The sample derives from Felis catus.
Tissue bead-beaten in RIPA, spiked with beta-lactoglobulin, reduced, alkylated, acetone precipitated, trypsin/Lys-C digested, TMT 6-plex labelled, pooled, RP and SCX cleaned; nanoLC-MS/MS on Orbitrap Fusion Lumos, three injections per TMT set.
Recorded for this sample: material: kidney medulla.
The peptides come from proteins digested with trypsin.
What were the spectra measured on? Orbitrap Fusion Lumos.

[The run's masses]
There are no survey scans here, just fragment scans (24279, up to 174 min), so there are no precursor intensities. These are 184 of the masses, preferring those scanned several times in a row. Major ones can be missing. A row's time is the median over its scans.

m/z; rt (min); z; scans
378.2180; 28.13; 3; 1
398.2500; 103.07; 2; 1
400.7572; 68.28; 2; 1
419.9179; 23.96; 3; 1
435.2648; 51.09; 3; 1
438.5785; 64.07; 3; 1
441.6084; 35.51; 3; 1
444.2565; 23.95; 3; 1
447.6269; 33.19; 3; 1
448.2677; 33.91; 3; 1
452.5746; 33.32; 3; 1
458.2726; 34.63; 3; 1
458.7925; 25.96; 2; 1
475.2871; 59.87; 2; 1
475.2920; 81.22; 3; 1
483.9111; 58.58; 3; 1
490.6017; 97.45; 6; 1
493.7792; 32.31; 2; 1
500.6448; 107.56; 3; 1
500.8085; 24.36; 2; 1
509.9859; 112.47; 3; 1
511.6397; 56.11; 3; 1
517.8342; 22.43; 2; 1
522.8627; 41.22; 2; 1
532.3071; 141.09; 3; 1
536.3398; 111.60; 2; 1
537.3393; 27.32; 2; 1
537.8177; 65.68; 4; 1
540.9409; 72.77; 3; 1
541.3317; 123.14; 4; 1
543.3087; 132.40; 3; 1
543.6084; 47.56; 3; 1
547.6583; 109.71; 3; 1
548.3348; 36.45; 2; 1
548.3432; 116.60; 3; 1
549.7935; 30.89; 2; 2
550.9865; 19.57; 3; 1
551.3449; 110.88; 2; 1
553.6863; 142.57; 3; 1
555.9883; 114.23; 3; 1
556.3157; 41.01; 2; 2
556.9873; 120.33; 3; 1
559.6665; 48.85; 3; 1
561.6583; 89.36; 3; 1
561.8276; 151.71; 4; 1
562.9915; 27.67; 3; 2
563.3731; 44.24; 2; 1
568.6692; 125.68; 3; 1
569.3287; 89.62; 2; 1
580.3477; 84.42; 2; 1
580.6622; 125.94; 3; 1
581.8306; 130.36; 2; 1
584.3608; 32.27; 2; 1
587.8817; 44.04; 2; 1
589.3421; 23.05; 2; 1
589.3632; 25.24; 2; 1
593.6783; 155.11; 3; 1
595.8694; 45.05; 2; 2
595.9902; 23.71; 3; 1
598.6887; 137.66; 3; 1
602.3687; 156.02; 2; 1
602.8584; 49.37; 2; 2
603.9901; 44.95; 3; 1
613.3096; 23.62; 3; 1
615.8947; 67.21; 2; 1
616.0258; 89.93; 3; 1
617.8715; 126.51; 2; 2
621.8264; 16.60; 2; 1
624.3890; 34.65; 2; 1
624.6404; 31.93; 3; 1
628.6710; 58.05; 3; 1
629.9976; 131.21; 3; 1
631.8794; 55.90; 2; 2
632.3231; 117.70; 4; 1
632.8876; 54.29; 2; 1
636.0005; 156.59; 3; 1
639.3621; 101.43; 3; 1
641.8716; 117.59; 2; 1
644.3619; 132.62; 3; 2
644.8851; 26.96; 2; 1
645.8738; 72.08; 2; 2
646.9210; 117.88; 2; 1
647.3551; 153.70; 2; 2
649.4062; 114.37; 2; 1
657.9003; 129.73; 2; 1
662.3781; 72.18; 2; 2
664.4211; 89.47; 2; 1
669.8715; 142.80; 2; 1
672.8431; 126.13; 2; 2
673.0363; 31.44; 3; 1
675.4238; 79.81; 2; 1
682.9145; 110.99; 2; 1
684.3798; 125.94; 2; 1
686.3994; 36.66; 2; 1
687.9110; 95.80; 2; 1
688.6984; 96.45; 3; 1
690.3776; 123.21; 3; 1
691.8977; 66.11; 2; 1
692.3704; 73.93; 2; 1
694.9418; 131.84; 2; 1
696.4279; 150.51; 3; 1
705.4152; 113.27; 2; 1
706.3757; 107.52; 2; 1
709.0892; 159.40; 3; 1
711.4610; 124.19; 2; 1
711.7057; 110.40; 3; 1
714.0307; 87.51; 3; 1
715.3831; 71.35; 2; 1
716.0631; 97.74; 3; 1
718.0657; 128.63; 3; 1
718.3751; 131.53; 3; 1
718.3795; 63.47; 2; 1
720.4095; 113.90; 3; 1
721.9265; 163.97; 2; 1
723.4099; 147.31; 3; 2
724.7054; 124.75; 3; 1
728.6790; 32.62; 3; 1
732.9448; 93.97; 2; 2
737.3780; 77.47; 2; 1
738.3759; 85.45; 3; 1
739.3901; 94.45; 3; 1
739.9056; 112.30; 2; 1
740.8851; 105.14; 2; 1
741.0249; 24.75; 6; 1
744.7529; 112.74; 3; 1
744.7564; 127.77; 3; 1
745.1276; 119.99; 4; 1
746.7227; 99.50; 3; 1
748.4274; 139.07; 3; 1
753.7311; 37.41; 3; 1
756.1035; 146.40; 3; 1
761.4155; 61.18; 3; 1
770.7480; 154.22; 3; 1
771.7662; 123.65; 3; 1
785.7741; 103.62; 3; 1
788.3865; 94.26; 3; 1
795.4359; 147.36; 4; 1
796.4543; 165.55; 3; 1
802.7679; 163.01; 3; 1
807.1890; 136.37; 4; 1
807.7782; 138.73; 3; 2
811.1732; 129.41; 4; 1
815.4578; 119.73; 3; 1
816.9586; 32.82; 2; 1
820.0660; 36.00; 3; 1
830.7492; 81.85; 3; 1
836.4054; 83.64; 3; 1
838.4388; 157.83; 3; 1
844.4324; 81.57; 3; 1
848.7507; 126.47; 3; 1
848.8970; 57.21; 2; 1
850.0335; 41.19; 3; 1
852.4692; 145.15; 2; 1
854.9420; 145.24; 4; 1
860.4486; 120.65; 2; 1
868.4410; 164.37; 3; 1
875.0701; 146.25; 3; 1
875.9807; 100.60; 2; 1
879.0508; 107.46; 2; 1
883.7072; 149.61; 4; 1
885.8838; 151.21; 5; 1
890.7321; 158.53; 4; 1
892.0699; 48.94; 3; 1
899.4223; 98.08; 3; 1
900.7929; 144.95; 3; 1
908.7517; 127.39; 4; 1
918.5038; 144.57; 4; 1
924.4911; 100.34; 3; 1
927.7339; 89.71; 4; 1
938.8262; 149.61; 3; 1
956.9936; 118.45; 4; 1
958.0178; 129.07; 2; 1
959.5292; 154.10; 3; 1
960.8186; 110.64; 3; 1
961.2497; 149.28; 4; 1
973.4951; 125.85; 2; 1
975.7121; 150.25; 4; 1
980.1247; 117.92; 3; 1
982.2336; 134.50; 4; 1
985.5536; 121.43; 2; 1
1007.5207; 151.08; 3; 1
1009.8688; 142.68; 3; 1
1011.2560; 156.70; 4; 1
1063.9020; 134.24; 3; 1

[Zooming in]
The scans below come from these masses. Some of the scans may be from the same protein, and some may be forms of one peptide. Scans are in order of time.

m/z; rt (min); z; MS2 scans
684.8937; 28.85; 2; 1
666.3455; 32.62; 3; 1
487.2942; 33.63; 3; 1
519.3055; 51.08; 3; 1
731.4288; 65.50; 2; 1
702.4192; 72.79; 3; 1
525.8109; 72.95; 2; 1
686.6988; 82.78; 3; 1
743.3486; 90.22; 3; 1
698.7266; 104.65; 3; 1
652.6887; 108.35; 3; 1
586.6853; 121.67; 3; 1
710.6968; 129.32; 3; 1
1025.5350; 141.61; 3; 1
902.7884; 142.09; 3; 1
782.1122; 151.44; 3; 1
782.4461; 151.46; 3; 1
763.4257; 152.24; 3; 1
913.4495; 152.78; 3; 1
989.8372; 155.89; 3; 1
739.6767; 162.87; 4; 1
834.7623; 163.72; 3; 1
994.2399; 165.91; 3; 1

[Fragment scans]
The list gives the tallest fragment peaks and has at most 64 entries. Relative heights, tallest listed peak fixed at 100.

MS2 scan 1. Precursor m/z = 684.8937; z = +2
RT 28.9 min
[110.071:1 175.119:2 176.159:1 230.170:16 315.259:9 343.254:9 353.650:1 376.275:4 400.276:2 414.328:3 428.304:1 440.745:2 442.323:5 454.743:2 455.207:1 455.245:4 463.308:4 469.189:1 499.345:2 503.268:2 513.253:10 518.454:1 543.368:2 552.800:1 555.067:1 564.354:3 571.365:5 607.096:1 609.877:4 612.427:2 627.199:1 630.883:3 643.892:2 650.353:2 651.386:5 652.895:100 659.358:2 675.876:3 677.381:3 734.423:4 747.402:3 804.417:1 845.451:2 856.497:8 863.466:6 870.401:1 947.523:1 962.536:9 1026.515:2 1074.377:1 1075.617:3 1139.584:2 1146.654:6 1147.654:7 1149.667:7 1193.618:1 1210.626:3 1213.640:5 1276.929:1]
Candidate: (+229.16)-IVEM(+15.99)STSK(+229.16), 99%
Source protein: Eukaryotic translation initiation factor 5A (EIF5A, A0ABI7XWN2)
Peak labels: cleaved tag (230.170), a1 (315.259), b1 (343.254), y1 (376.275), a2 (414.328), b2 (442.323), y2 (463.308), a3 (543.368), y3 (564.354), b3 (571.365), y4 (651.386), p-CH4SO 2+ (652.895), y5-CH4SO (734.423), y6-CH4SO (863.466), y7-CH4SO (962.536)
Looks chimeric with: (+229.16)-LGVIEDHSNR, charge 2, m/z 684.88; its peaks: y1 (175.119), b2 (400.276), b3 (499.345), y4 (513.253), b4 (612.427), b6 (856.497), y7 (870.401)

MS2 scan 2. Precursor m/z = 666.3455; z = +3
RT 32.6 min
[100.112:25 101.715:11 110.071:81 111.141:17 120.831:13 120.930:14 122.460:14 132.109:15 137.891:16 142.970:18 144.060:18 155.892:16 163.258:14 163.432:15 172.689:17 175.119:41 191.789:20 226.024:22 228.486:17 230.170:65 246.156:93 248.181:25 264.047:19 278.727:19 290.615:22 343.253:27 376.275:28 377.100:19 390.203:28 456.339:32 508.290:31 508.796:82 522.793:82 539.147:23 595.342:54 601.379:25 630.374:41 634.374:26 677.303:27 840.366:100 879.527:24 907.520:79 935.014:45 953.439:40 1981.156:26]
Candidate: (+229.16)-LIHEGGAHIYVC(+57.02)GDAR, 99%
Source protein: NADPH--cytochrome P450 reductase (POR, A0ABI7WFQ3)
Peak labels: imm. H (110.071), y1 (175.119), cleaved tag (230.170), y2 (246.156), b1 (343.253), b2 (456.339), b8 2+ (522.793), y6 (677.303), y7 (840.366), a7 (879.527), b7 (907.520)

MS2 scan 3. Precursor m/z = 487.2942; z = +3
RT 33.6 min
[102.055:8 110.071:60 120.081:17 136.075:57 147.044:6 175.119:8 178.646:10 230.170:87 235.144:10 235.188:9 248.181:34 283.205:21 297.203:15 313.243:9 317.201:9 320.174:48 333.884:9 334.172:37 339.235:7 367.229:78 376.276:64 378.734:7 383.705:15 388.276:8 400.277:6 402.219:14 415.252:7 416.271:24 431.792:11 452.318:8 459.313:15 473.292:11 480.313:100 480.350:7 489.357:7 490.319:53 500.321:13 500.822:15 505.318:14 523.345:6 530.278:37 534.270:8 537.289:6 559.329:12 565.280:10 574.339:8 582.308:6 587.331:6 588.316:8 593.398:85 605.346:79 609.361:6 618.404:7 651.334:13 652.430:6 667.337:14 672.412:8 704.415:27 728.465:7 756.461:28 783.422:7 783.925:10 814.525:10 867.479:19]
Candidate: (+229.16)-HIIYVDNK(+229.16), 99%
Source protein: long-chain-fatty-acid--CoA ligase (ACSL4, A0ABI7XE63)
Peak labels: imm. H (110.071), imm. Y (136.075), cleaved tag (230.170), b3 2+ (297.203), a1 (339.235), b1 (367.229), y1 (376.276), b4 2+ (378.734), a2 (452.318), y2-NH3 (473.292), b2 (480.313), y2 (490.319), y3-H2O (587.331), y3-NH3 (588.316), b3 (593.398), y3 (605.346), y4 (704.415), a4 (728.465), b4 (756.461), y5 (867.479)

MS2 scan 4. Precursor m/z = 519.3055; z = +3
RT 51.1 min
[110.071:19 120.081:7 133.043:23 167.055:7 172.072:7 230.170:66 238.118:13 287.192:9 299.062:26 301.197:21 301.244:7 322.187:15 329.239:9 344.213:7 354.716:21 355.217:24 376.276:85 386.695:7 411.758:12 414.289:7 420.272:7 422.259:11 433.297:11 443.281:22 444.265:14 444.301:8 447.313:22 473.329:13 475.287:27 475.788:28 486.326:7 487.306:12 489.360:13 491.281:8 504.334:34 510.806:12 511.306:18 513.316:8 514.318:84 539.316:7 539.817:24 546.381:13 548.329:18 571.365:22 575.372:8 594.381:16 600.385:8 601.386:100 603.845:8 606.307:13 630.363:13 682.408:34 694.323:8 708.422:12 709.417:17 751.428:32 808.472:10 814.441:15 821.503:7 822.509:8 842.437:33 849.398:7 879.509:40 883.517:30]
Candidate: (+229.16)-NVAPAC(+57.02)LPQK(+229.16), 99%
Source protein: Coagulation factor X (F10, A0ABI7Y8P5)
Peak labels: imm. C(cam) (133.043), cleaved tag (230.170), y3 2+ (301.197), b1 (344.213), y1 (376.276), b2 (443.281), a3 (486.326), y2-NH3 (487.306), y2 (504.334), b3 (514.318), y3 (601.386), b5 (682.408), a6 (814.441), b6 (842.437)

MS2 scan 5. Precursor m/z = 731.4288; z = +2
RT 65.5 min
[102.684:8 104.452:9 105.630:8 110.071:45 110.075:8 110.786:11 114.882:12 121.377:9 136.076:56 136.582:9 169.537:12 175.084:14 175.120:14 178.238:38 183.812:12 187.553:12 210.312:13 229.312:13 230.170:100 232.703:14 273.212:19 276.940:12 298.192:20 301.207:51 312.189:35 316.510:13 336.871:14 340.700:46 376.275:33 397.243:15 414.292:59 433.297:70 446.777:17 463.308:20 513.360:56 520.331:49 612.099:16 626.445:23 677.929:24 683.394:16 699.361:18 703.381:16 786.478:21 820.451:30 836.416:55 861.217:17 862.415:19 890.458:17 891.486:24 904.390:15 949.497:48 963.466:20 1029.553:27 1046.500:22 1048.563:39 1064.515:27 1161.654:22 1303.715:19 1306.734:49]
Candidate: (+229.16)-AIVIC(+57.02)GADGK(+229.16), 99%
Source protein: Peroxisomal bifunctional enzyme (EHHADH, A0ABI8A615)
Peak labels: cleaved tag (230.170), a1 (273.212), b1 (301.207), y1 (376.275), b2 (414.292), y2 (433.297), b3 (513.360), b4 (626.445), b5 (786.478), y6 (836.416), y7 (949.497), b8 (1029.553), y8 (1048.563), y9 (1161.654)

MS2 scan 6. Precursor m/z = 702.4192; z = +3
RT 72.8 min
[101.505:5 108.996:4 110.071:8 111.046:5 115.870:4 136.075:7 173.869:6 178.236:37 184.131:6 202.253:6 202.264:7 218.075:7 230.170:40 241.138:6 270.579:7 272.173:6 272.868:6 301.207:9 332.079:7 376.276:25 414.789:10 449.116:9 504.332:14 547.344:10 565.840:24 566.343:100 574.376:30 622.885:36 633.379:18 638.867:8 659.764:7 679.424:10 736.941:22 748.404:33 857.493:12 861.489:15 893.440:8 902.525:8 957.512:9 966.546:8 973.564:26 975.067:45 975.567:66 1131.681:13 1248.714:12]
Candidate: (+229.16)-K(+229.16)GALTSDIIDEQK(+229.16), 99%
Source protein: N-ribosyldihydronicotinamide:quinone dehydrogenase 2 (NQO2, A0ABI7XSZ0)
Peak labels: cleaved tag (230.170), y1 (376.276), b4 2+ (414.789), y2 (504.332), b7 2+ (566.343), b8 2+ (622.885), y3 (633.379), b9 2+ (679.424), b10 2+ (736.941), y4 (748.404), y5 (861.489), b7 (1131.681)

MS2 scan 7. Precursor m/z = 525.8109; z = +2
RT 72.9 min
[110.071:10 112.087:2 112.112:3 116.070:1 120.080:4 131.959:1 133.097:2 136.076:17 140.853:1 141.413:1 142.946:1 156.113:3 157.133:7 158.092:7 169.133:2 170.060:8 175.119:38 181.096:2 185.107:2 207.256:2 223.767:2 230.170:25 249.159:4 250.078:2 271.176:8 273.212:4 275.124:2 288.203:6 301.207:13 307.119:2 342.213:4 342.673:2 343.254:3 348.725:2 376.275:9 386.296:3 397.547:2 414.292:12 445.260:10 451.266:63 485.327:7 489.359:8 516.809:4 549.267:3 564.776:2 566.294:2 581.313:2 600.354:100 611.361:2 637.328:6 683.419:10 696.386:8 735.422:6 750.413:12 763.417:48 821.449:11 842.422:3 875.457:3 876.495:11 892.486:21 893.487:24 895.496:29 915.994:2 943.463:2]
Candidate: (+229.16)-AIADYLR, 50% / (+229.16)-ALADYIR, 50%
Source protein: Platelet-activating factor acetylhydrolase IB subunit beta (PAFAH1B1, B0LSW3)
Peak labels for the leading candidate: imm. R-NH3 (112.087), imm. Y (136.076), y1-NH3 (158.092), y1 (175.119), cleaved tag (230.170), y2-NH3 (271.176), a1 (273.212), y2 (288.203), b1 (301.207), a2 (386.296), b2 (414.292), y3 (451.266), b3 (485.327), p-H2O 2+ (516.809), y4-NH3 (549.267), y4 (566.294), b4 (600.354), y5 (637.328), a5 (735.422), y6 (750.413), b5 (763.417), b6 (876.495)

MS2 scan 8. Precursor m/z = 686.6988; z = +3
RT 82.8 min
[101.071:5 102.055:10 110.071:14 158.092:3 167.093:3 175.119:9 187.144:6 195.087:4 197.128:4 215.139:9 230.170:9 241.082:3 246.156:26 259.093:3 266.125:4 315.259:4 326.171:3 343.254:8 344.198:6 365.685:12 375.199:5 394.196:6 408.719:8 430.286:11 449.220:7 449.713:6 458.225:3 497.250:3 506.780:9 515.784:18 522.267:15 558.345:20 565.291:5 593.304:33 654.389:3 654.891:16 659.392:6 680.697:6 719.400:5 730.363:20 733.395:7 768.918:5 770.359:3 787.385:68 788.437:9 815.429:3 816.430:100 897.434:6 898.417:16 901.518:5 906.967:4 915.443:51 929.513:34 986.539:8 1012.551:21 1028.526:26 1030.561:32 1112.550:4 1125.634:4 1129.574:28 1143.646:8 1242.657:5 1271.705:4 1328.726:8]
Candidate: (+229.16)-LSQEEITLQGHAFEAR, 99%
Source protein: Methylcrotonoyl-CoA carboxylase 1 (MCCC1, A0ABI7YYC7)
Peak labels: imm. Q (101.071), imm. E (102.055), imm. H (110.071), y1-NH3 (158.092), int. GH-CO (167.093), y1 (175.119), int. IT-CO (187.144), int. GH (195.087), int. IT-H2O (197.128), int. IT (215.139), cleaved tag (230.170), int. EE-H2O (241.082), y2 (246.156), int. EE (259.093), int. GHA (266.125), a1 (315.259), b1 (343.254), y6 2+ (365.685), y3 (375.199), y7 2+ (394.196), b2 (430.286), y8-H2O 2+ (449.220), y8-NH3 2+ (449.713), y8 2+ (458.225), y4 (522.267), b3 (558.345), y10 2+ (565.291), y5 (593.304), p-H2O 3+ (680.697), y6 (730.363), b11 2+ (733.395), b12 2+ (768.918), y7-NH3 (770.359), y7 (787.385), a5 (788.437), b5 (816.430), y8-H2O (897.434), y8-NH3 (898.417), a6 (901.518), b14 2+ (906.967), y8 (915.443), b6 (929.513), b7-H2O (1012.551), y9 (1028.526), b7 (1030.561), y10-NH3 (1112.550), b8-H2O (1125.634), y10 (1129.574), b8 (1143.646), y11 (1242.657), b9 (1271.705), b10 (1328.726)

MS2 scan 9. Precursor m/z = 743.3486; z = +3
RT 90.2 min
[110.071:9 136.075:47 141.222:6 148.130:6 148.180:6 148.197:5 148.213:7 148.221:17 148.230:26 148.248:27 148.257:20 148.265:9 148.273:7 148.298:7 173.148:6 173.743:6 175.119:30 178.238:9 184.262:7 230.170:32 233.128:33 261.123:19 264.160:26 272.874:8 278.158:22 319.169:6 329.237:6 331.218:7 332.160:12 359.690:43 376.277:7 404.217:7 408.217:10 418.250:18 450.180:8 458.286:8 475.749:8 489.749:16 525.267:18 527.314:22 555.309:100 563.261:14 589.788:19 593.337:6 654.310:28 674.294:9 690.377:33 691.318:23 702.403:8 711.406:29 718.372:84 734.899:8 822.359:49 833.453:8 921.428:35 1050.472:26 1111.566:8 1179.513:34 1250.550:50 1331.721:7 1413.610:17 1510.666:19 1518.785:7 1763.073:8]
Candidate: (+229.16)-TSHYPYAEEVMQLC(+57.02)DR, 99%
Source protein: Beta-glucuronidase (GUSB, O97524)
Peak labels: imm. H (110.071), imm. Y (136.075), y1 (175.119), cleaved tag (230.170), int. YP-CO (233.128), int. YP (261.123), b3 2+ (278.158), b1 (331.218), int. PYA (332.160), b4 2+ (359.690), b5 2+ (408.217), b2 (418.250), y3 (450.180), b6 2+ (489.749), b7 2+ (525.267), a3 (527.314), b3 (555.309), y4 (563.261), b8 2+ (589.788), b9 2+ (654.310), y5-NH3 (674.294), a4 (690.377), y5 (691.318), b4 (718.372), y6 (822.359), y7 (921.428), y8 (1050.472), y9 (1179.513), y10 (1250.550), y11 (1413.610), y12 (1510.666)

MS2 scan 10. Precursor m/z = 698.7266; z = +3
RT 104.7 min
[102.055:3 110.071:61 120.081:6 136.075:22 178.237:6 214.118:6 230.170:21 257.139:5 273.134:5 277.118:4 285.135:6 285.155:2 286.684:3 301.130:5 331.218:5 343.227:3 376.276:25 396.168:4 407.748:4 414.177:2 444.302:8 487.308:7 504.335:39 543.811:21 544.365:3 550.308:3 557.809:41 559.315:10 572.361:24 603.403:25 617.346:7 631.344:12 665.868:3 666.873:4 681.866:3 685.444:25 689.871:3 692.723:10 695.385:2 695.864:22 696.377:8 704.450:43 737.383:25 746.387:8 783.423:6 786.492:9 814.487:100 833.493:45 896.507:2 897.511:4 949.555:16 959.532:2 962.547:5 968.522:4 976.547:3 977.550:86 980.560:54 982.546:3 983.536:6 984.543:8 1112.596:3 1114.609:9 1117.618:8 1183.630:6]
Candidate: (+229.16)-TLQLEYHFETVQK(+229.16), 99%
Source protein: C2 domain-containing protein (CPNE1, A0ABI7ZVQ2)
Peak labels: imm. E (102.055), imm. H (110.071), imm. F (120.081), imm. Y (136.075), cleaved tag (230.170), int. HF-CO (257.139), int. YH-CO (273.134), int. FE (277.118), int. HF (285.135), int. YH (301.130), b1 (331.218), y1 (376.276), int. HFE-H2O (396.168), int. HFE (414.177), b2 (444.302), y2-NH3 (487.308), y2 (504.335), a3 (544.365), y7-H2O 2+ (550.308), b7 2+ (557.809), y7 2+ (559.315), b3 (572.361), y3 (603.403), b8 2+ (631.344), b4 (685.444), p-H2O 3+ (692.723), b9 2+ (695.864), y4 (704.450), b10-H2O 2+ (737.383), b10 2+ (746.387), a5 (786.492), b5 (814.487), y5 (833.493), a6 (949.555), b6-H2O (959.532), y6-H2O (962.547), b6 (977.550), y6 (980.560), b7 (1114.609), y7 (1117.618)

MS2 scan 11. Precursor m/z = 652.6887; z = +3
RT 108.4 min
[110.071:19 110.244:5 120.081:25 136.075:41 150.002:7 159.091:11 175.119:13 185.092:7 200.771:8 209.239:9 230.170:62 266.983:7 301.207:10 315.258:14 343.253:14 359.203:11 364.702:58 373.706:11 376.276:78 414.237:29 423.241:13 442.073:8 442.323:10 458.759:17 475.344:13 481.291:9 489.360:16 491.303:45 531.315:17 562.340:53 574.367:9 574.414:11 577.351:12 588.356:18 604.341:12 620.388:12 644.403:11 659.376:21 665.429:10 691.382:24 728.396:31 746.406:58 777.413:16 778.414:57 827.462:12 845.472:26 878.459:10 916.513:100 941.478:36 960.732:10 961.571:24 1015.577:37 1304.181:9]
Candidate: (+229.16)-MGIQSVAVYSEADK(+229.16), 99%
Source protein: Methylcrotonoyl-CoA carboxylase 1 (MCCC1, A0ABI7YYC7)
Peak labels: imm. Y (136.075), cleaved tag (230.170), y1 (376.276), y2 (491.303), b3 (531.315), y3 (562.340), b4 (659.376), y4 (691.382), b5-H2O (728.396), b5 (746.406), y5 (778.414), b6-H2O (827.462), b6 (845.472), b7 (916.513), y6 (941.478), b8 (1015.577)

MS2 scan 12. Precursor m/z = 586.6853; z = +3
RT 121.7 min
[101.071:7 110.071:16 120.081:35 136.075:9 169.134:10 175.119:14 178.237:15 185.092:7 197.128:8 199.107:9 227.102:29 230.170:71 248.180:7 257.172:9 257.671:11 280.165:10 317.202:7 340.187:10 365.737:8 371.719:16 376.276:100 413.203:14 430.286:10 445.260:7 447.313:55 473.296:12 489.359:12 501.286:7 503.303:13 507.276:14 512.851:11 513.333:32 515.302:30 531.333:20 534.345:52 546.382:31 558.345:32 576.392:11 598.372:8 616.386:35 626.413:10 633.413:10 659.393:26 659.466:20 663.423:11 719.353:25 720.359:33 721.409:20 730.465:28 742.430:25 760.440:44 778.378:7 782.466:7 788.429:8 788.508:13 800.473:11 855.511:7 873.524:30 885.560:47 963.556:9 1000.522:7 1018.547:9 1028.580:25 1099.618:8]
Candidate: (+229.16)-SVSLPSLDPVSAK(+229.16), 99%
Source protein: Vitellogenin domain-containing protein (APOB, A0ABI7X5H2)
Peak labels: cleaved tag (230.170), b1 (317.202), y5 2+ (365.737), y1 (376.276), int. PSLD (413.203), y2-NH3 (430.286), y2 (447.313), b3 (503.303), y3 (534.345), b4-H2O (598.372), b4 (616.386), y4 (633.413), y5 (730.465), b6-H2O (782.466), b6 (800.473), b8 (1028.580)
Looks chimeric with: (+229.16)-STLQTLPEIVAK(+229.16), charge 3, m/z 586.70; its peaks: b3 (531.333), y3 (546.382), b4 (659.393), y4 (659.466), b5 (760.440), y5 (788.508), b6 (873.524), y6 (885.560), b8 (1099.618)

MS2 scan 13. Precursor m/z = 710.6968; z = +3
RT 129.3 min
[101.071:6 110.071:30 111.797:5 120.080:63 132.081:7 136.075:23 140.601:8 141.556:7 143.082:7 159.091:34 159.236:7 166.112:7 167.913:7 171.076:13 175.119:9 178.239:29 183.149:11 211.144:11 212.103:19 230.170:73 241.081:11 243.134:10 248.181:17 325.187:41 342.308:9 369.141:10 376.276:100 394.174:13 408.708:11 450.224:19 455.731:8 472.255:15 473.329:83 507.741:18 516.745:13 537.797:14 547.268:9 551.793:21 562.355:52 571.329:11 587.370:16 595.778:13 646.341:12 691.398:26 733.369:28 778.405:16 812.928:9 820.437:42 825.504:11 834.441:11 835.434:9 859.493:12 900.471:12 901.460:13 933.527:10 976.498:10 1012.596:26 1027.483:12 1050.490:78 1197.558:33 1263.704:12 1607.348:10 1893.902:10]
Candidate: (+229.16)-TGGSGGSTTDFLEEWK(+229.16), 99%
Source protein: Pro-apoptotic WT1 regulator (PAWR, A0ABI7X3A6)
Peak labels: imm. F (120.080), imm. W (159.091), cleaved tag (230.170), y1 (376.276), y2 (562.355), b6 (646.341), y3 (691.398), b7 (733.369), y4 (820.437), y5 (933.527), b10 (1050.490), b11 (1197.558)

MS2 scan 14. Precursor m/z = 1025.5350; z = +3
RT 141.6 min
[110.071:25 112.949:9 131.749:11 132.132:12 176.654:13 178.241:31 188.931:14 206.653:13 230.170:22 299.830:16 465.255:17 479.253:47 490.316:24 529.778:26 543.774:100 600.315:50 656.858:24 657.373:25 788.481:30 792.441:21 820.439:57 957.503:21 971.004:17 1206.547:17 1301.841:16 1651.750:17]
Candidate: (+229.16)-AQDLYHELLAQEGQADFQGLQNK(+229.16), 90%
Source protein: Vitellogenin domain-containing protein (APOB, A0ABI7X5H2)
Peak labels: imm. H (110.071), cleaved tag (230.170), b6 2+ (479.253), y2 (490.316), b7 2+ (543.774), b8 2+ (600.315), b9 2+ (656.858), b4 (657.373), y5 (788.481), a5 (792.441), b5 (820.439), b6 (957.503)

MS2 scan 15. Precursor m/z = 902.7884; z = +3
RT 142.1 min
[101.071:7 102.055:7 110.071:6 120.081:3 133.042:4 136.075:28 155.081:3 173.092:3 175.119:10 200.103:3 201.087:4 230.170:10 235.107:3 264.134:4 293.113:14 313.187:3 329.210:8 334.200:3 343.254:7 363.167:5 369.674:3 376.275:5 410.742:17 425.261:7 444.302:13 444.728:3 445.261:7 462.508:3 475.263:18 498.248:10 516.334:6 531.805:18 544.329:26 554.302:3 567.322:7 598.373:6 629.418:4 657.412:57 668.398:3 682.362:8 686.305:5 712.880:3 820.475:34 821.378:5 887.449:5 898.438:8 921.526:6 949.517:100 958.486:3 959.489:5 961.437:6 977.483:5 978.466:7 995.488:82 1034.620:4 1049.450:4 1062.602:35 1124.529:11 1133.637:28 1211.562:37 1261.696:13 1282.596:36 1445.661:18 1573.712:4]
Candidate: (+229.16)-TNVLYELAQYASEPSEQEHLR, 99%
Source protein: NADPH--cytochrome P450 reductase (POR, A0ABI7WFQ3)
Peak labels: imm. Q (101.071), imm. E (102.055), imm. H (110.071), imm. Y (136.075), y1 (175.119), int. AQ (200.103), cleaved tag (230.170), int. YA (235.107), int. YE (293.113), int. LAQ (313.187), int. AQY (363.167), y3 (425.261), b2 (445.261), y8 2+ (498.248), a3 (516.334), b3 (544.329), y4 (554.302), a4 (629.418), b4 (657.412), y5 (682.362), b5 (820.475), y7 (898.438), a6 (921.526), b6 (949.517), y8-H2O (977.483), y8-NH3 (978.466), y8 (995.488), b7 (1062.602), y9 (1124.529), b8 (1133.637), y10 (1211.562), b9 (1261.696), y11 (1282.596), y12 (1445.661), y13 (1573.712)

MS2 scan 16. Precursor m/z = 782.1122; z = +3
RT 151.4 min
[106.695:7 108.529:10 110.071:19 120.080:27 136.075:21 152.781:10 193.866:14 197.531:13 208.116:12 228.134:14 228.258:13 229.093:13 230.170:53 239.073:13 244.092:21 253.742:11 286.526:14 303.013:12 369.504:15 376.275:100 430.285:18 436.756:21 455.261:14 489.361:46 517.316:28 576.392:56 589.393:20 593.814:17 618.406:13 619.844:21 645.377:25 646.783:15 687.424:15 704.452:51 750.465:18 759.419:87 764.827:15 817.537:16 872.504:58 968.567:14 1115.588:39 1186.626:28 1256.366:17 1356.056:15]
Candidate: (+229.16)-SLSQNIQDALNNLQSIK(+229.16), 99%
Source protein: Vitellogenin domain-containing protein (APOB, A0ABI7X5H2)
Peak labels: int. NI (228.134), int. NN (229.093), cleaved tag (230.170), int. QD (244.092), y1 (376.275), b2 (430.285), int. LNNL (455.261), y2 (489.361), b3 (517.316), y3 (576.392), b4 (645.377), y4-NH3 (687.424), y4 (704.452), b5 (759.419), y5 (817.537), b6 (872.504), b8 (1115.588), b9 (1186.626)

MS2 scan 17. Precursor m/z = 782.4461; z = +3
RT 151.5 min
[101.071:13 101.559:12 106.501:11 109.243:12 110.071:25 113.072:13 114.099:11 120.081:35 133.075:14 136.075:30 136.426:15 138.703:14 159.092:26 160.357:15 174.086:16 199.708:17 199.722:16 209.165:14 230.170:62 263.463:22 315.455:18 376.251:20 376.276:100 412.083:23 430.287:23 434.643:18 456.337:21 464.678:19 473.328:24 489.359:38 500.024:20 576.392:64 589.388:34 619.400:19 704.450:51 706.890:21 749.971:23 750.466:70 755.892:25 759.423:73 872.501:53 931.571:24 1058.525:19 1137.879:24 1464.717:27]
Candidate: (+229.16)-SLSQNIQDALNNLQSIK(+229.16) with an M+1 precursor, 98%
Source protein: Vitellogenin domain-containing protein (APOB, A0ABI7X5H2)
Peak labels: imm. Q (101.071), cleaved tag (230.170), y1 (376.276), b2 (430.287), y2 (489.359), y3 (576.392), y4 (704.450), b5 (759.423), b6 (872.501), y6 (931.571)

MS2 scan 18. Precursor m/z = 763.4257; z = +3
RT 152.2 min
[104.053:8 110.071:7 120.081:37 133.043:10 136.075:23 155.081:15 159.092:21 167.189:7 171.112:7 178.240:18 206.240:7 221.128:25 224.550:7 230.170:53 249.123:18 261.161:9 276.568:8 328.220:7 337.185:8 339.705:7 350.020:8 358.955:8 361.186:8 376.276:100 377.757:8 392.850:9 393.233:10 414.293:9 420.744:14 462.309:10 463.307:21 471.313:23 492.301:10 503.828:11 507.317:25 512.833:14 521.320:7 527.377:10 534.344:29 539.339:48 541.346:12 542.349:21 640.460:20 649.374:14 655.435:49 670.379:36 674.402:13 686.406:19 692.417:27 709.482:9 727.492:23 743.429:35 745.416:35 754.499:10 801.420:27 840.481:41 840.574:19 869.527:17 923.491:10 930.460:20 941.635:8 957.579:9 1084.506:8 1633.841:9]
Candidate: (+229.16)-LALLSLTTGSTAEMYMK(+229.16), 99%
Source protein: N-ribosyldihydronicotinamide:quinone dehydrogenase 2 (NQO2, A0ABI7XSZ0)
Peak labels: imm. M (104.053), imm. Y (136.075), cleaved tag (230.170), y1 (376.276), b2 (414.293), y2 (507.317), b3 (527.377), b4 (640.460), y3 (670.379), b5-H2O (709.482), b5 (727.492), y4 (801.420), b6 (840.574), y5 (930.460)

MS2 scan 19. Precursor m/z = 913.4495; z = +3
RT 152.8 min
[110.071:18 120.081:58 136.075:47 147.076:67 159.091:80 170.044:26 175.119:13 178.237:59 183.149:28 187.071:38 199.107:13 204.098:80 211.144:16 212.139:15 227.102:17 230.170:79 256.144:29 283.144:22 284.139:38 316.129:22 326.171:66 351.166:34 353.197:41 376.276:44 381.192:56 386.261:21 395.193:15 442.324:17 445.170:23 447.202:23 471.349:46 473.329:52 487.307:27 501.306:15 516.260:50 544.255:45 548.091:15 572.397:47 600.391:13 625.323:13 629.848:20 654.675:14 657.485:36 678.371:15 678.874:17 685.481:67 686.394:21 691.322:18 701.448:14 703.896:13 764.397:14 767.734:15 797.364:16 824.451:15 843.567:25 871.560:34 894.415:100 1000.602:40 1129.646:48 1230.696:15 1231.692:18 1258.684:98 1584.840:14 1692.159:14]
Candidate: LK(+229.16)TIWEEEPIDC(+57.02)TPPWYFGQ, 99%
Source protein: N-ribosyldihydronicotinamide:quinone dehydrogenase 2 (NQO2, A0ABI7XSZ0)
Peak labels: imm. F (120.081), imm. Y (136.075), y1 (147.076), imm. W (159.091), int. PI-CO (183.149), y2-NH3 (187.071), int. TP (199.107), y2 (204.098), int. PI (211.144), int. EP (227.102), cleaved tag (230.170), int. PW-CO (256.144), int. PW (284.139), int. WE (316.129), int. PID (326.171), y3 (351.166), int. PPW (381.192), int. WEE (445.170), int. PWY (447.202), b2 (471.349), int. PPWY (544.255), b3 (572.397), b8 2+ (629.848), a4 (657.485), b9 2+ (678.371), b9 2+ isotope (678.874), b4 (685.481), int. PPWYF (691.322), y6 (797.364), a5 (843.567), b5 (871.560), y7 (894.415), b6 (1000.602), b7 (1129.646), a8 (1230.696), a8 isotope (1231.692), b8 (1258.684)

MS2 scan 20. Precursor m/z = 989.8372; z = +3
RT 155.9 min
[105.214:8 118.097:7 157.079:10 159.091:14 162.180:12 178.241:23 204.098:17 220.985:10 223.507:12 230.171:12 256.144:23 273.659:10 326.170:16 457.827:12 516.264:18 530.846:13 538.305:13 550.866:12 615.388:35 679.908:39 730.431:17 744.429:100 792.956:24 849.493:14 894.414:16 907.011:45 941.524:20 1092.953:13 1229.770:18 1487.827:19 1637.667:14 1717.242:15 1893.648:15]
Against scan 19, the neutral mass is about 229.16 Da heavier. Shared peaks include scan 19's y2 and y7. Shifted by that mass, divided by the ion's charge: scan 19's b6 to 1229.770, b8 2+ to 744.429, b9 2+ to 792.956.
Candidate: (+229.16)-LK(+229.16)TIWEEEPIDC(+57.02)TPPWYFGQ, 99%
Source protein: N-ribosyldihydronicotinamide:quinone dehydrogenase 2 (NQO2, A0ABI7XSZ0)
Peak labels: imm. W (159.091), y2 (204.098), cleaved tag (230.171), int. PID (326.170), b4 2+ (457.827), b5 2+ (550.866), b6 2+ (615.388), b7 2+ (679.908), b8 2+ (744.429), b9 2+ (792.956), b10 2+ (849.493), y7 (894.414), b11 2+ (907.011), b6 (1229.770)

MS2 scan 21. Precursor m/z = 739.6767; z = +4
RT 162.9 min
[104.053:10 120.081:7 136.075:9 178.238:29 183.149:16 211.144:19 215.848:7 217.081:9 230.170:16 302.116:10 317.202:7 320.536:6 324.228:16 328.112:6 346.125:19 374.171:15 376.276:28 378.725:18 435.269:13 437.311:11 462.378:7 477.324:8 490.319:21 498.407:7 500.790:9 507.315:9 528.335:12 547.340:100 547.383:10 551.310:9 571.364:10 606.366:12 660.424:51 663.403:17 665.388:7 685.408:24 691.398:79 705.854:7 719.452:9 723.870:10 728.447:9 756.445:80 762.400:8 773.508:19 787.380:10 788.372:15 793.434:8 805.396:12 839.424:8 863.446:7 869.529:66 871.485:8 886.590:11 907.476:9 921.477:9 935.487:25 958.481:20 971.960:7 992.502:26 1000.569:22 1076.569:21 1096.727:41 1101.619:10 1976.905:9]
Candidate: (+229.16)-VELNALMTDETISNVPILILGNK(+229.16), 99%
Source protein: small monomeric GTPase (SAR1A, A0ABI7YVJ0)
Peak labels: imm. M (104.053), int. PI-CO (183.149), int. PI (211.144), int. TD (217.081), cleaved tag (230.170), int. PIL (324.228), int. TDE-H2O (328.112), int. TDE (346.125), y1 (376.276), int. PILI (437.311), y2 (490.319), y3 (547.340), b3 (571.364), y4 (660.424), b4 (685.408), a5 (728.447), b5 (756.445), y5 (773.508), b6 (869.529), y6 (886.590), b7 (1000.569), y8 (1096.727), b8 (1101.619)
Looks chimeric with: (+229.16)-GWDAEIGIAPWQVMLFR, charge 3, m/z 740.06; its peaks: y3 (435.269), b5 (788.372), y6 (793.434), b7 (958.481), y8 (1076.569)

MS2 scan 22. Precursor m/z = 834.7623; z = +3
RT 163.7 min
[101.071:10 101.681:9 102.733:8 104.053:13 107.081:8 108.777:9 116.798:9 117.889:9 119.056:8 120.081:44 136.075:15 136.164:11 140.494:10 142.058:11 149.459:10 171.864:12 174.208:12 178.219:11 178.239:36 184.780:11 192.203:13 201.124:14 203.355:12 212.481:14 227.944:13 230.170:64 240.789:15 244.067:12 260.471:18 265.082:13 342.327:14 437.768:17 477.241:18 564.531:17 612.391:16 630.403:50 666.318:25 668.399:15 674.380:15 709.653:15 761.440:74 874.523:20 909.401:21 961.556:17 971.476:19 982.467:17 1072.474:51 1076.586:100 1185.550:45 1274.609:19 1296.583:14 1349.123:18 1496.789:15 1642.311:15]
Candidate: (+229.16)-SLLSMLSDLQIYQDSFEQR, 99%
Source protein: Cullin-4B (Q1WF15)
Peak labels: imm. Q (101.071), imm. M (104.053), imm. F (120.081), imm. Y (136.075), int. LS (201.124), cleaved tag (230.170), b4-H2O (612.391), b4 (630.403), y5 (666.318), b5 (761.440), b6 (874.523), y7 (909.401), b7 (961.556), y8 (1072.474), b8 (1076.586), y9 (1185.550), y10-NH3 (1296.583)

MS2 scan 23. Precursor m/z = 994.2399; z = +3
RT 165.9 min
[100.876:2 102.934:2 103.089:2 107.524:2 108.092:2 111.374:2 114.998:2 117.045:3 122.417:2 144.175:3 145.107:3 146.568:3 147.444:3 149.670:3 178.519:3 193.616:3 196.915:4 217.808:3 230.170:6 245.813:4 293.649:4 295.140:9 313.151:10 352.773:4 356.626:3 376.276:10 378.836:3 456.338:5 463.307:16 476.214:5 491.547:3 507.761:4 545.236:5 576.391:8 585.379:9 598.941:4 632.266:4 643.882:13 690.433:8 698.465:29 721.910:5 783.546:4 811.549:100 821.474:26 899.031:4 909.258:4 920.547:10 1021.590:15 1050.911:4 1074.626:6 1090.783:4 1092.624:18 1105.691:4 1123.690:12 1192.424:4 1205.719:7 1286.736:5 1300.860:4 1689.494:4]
Candidate: (+229.16)-LLEIIPSQYSSLTTIATVMNLSK(+229.16), 99%
Source protein: Peroxisomal bifunctional enzyme (EHHADH, A0ABI8A615)
Peak labels: cleaved tag (230.170), int. PSQ-H2O (295.140), int. PSQ (313.151), y1 (376.276), b2 (456.338), y2 (463.307), int. PSQY (476.214), y3 (576.391), b3 (585.379), y4 (690.433), b4 (698.465), b5 (811.549), y5 (821.474), y6 (920.547), y7 (1021.590), y8-H2O (1074.626), y8 (1092.624), b8-H2O (1105.691), b8 (1123.690), y9 (1205.719)

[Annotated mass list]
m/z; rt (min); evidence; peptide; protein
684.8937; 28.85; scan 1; (+229.16)-IVEM(+15.99)STSK(+229.16); EIF5A
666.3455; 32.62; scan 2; (+229.16)-LIHEGGAHIYVC(+57.02)GDAR; POR
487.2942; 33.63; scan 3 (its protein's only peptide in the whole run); (+229.16)-HIIYVDNK(+229.16); ACSL4 (rests on one peptide)
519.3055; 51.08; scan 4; (+229.16)-NVAPAC(+57.02)LPQK(+229.16); F10
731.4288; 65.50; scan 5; (+229.16)-AIVIC(+57.02)GADGK(+229.16); EHHADH
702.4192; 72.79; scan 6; (+229.16)-K(+229.16)GALTSDIIDEQK(+229.16); NQO2
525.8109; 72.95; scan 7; (+229.16)-AIADYLR (I or L uncertain); PAFAH1B1
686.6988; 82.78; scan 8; (+229.16)-LSQEEITLQGHAFEAR; MCCC1
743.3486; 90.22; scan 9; (+229.16)-TSHYPYAEEVMQLC(+57.02)DR; GUSB
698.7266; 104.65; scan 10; (+229.16)-TLQLEYHFETVQK(+229.16); CPNE1
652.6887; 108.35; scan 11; (+229.16)-MGIQSVAVYSEADK(+229.16); MCCC1
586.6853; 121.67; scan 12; (+229.16)-SVSLPSLDPVSAK(+229.16); APOB
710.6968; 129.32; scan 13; (+229.16)-TGGSGGSTTDFLEEWK(+229.16); PAWR
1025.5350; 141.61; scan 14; (+229.16)-AQDLYHELLAQEGQADFQGLQNK(+229.16); APOB
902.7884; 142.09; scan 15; (+229.16)-TNVLYELAQYASEPSEQEHLR; POR
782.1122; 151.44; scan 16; (+229.16)-SLSQNIQDALNNLQSIK(+229.16); APOB
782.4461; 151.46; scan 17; (+229.16)-SLSQNIQDALNNLQSIK(+229.16) with an M+1 precursor; APOB
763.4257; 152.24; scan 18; (+229.16)-LALLSLTTGSTAEMYMK(+229.16); NQO2
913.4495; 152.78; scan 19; LK(+229.16)TIWEEEPIDC(+57.02)TPPWYFGQ; NQO2
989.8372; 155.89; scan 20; (+229.16)-LK(+229.16)TIWEEEPIDC(+57.02)TPPWYFGQ; NQO2
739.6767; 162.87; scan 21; (+229.16)-VELNALMTDETISNVPILILGNK(+229.16); SAR1A
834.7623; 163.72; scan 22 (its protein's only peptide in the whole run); (+229.16)-SLLSMLSDLQIYQDSFEQR; Cullin-4B (Q1WF15) (rests on one peptide)
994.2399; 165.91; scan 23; (+229.16)-LLEIIPSQYSSLTTIATVMNLSK(+229.16); EHHADH

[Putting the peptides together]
- Scans 2 and 15: 2 peptides of NADPH--cytochrome P450 reductase (POR, A0ABI7WFQ3). These scans cover residues 450-470 and 686-701 of its 745 residues.
- Scans 5 and 23: 2 peptides of Peroxisomal bifunctional enzyme (EHHADH, A0ABI8A615). These scans cover residues 130-139 and 525-547 of its 806 residues.
- Scans 6, 18, 19 and 20: 3 peptides of N-ribosyldihydronicotinamide:quinone dehydrogenase 2 (NQO2, A0ABI7XSZ0). These scans cover residues 78-90, 142-158 and 212-231 of its 231 residues.
- Scans 8 and 11: 2 peptides of Methylcrotonoyl-CoA carboxylase 1 (MCCC1, A0ABI7YYC7). These scans cover residues 71-84 and 370-385 of its 725 residues.
- Scans 12, 14, 16 and 17: 3 peptides of Vitellogenin domain-containing protein (APOB, A0ABI7X5H2). These scans cover residues 637-649, 4018-4040 and 4155-4171 of its 4441 residues.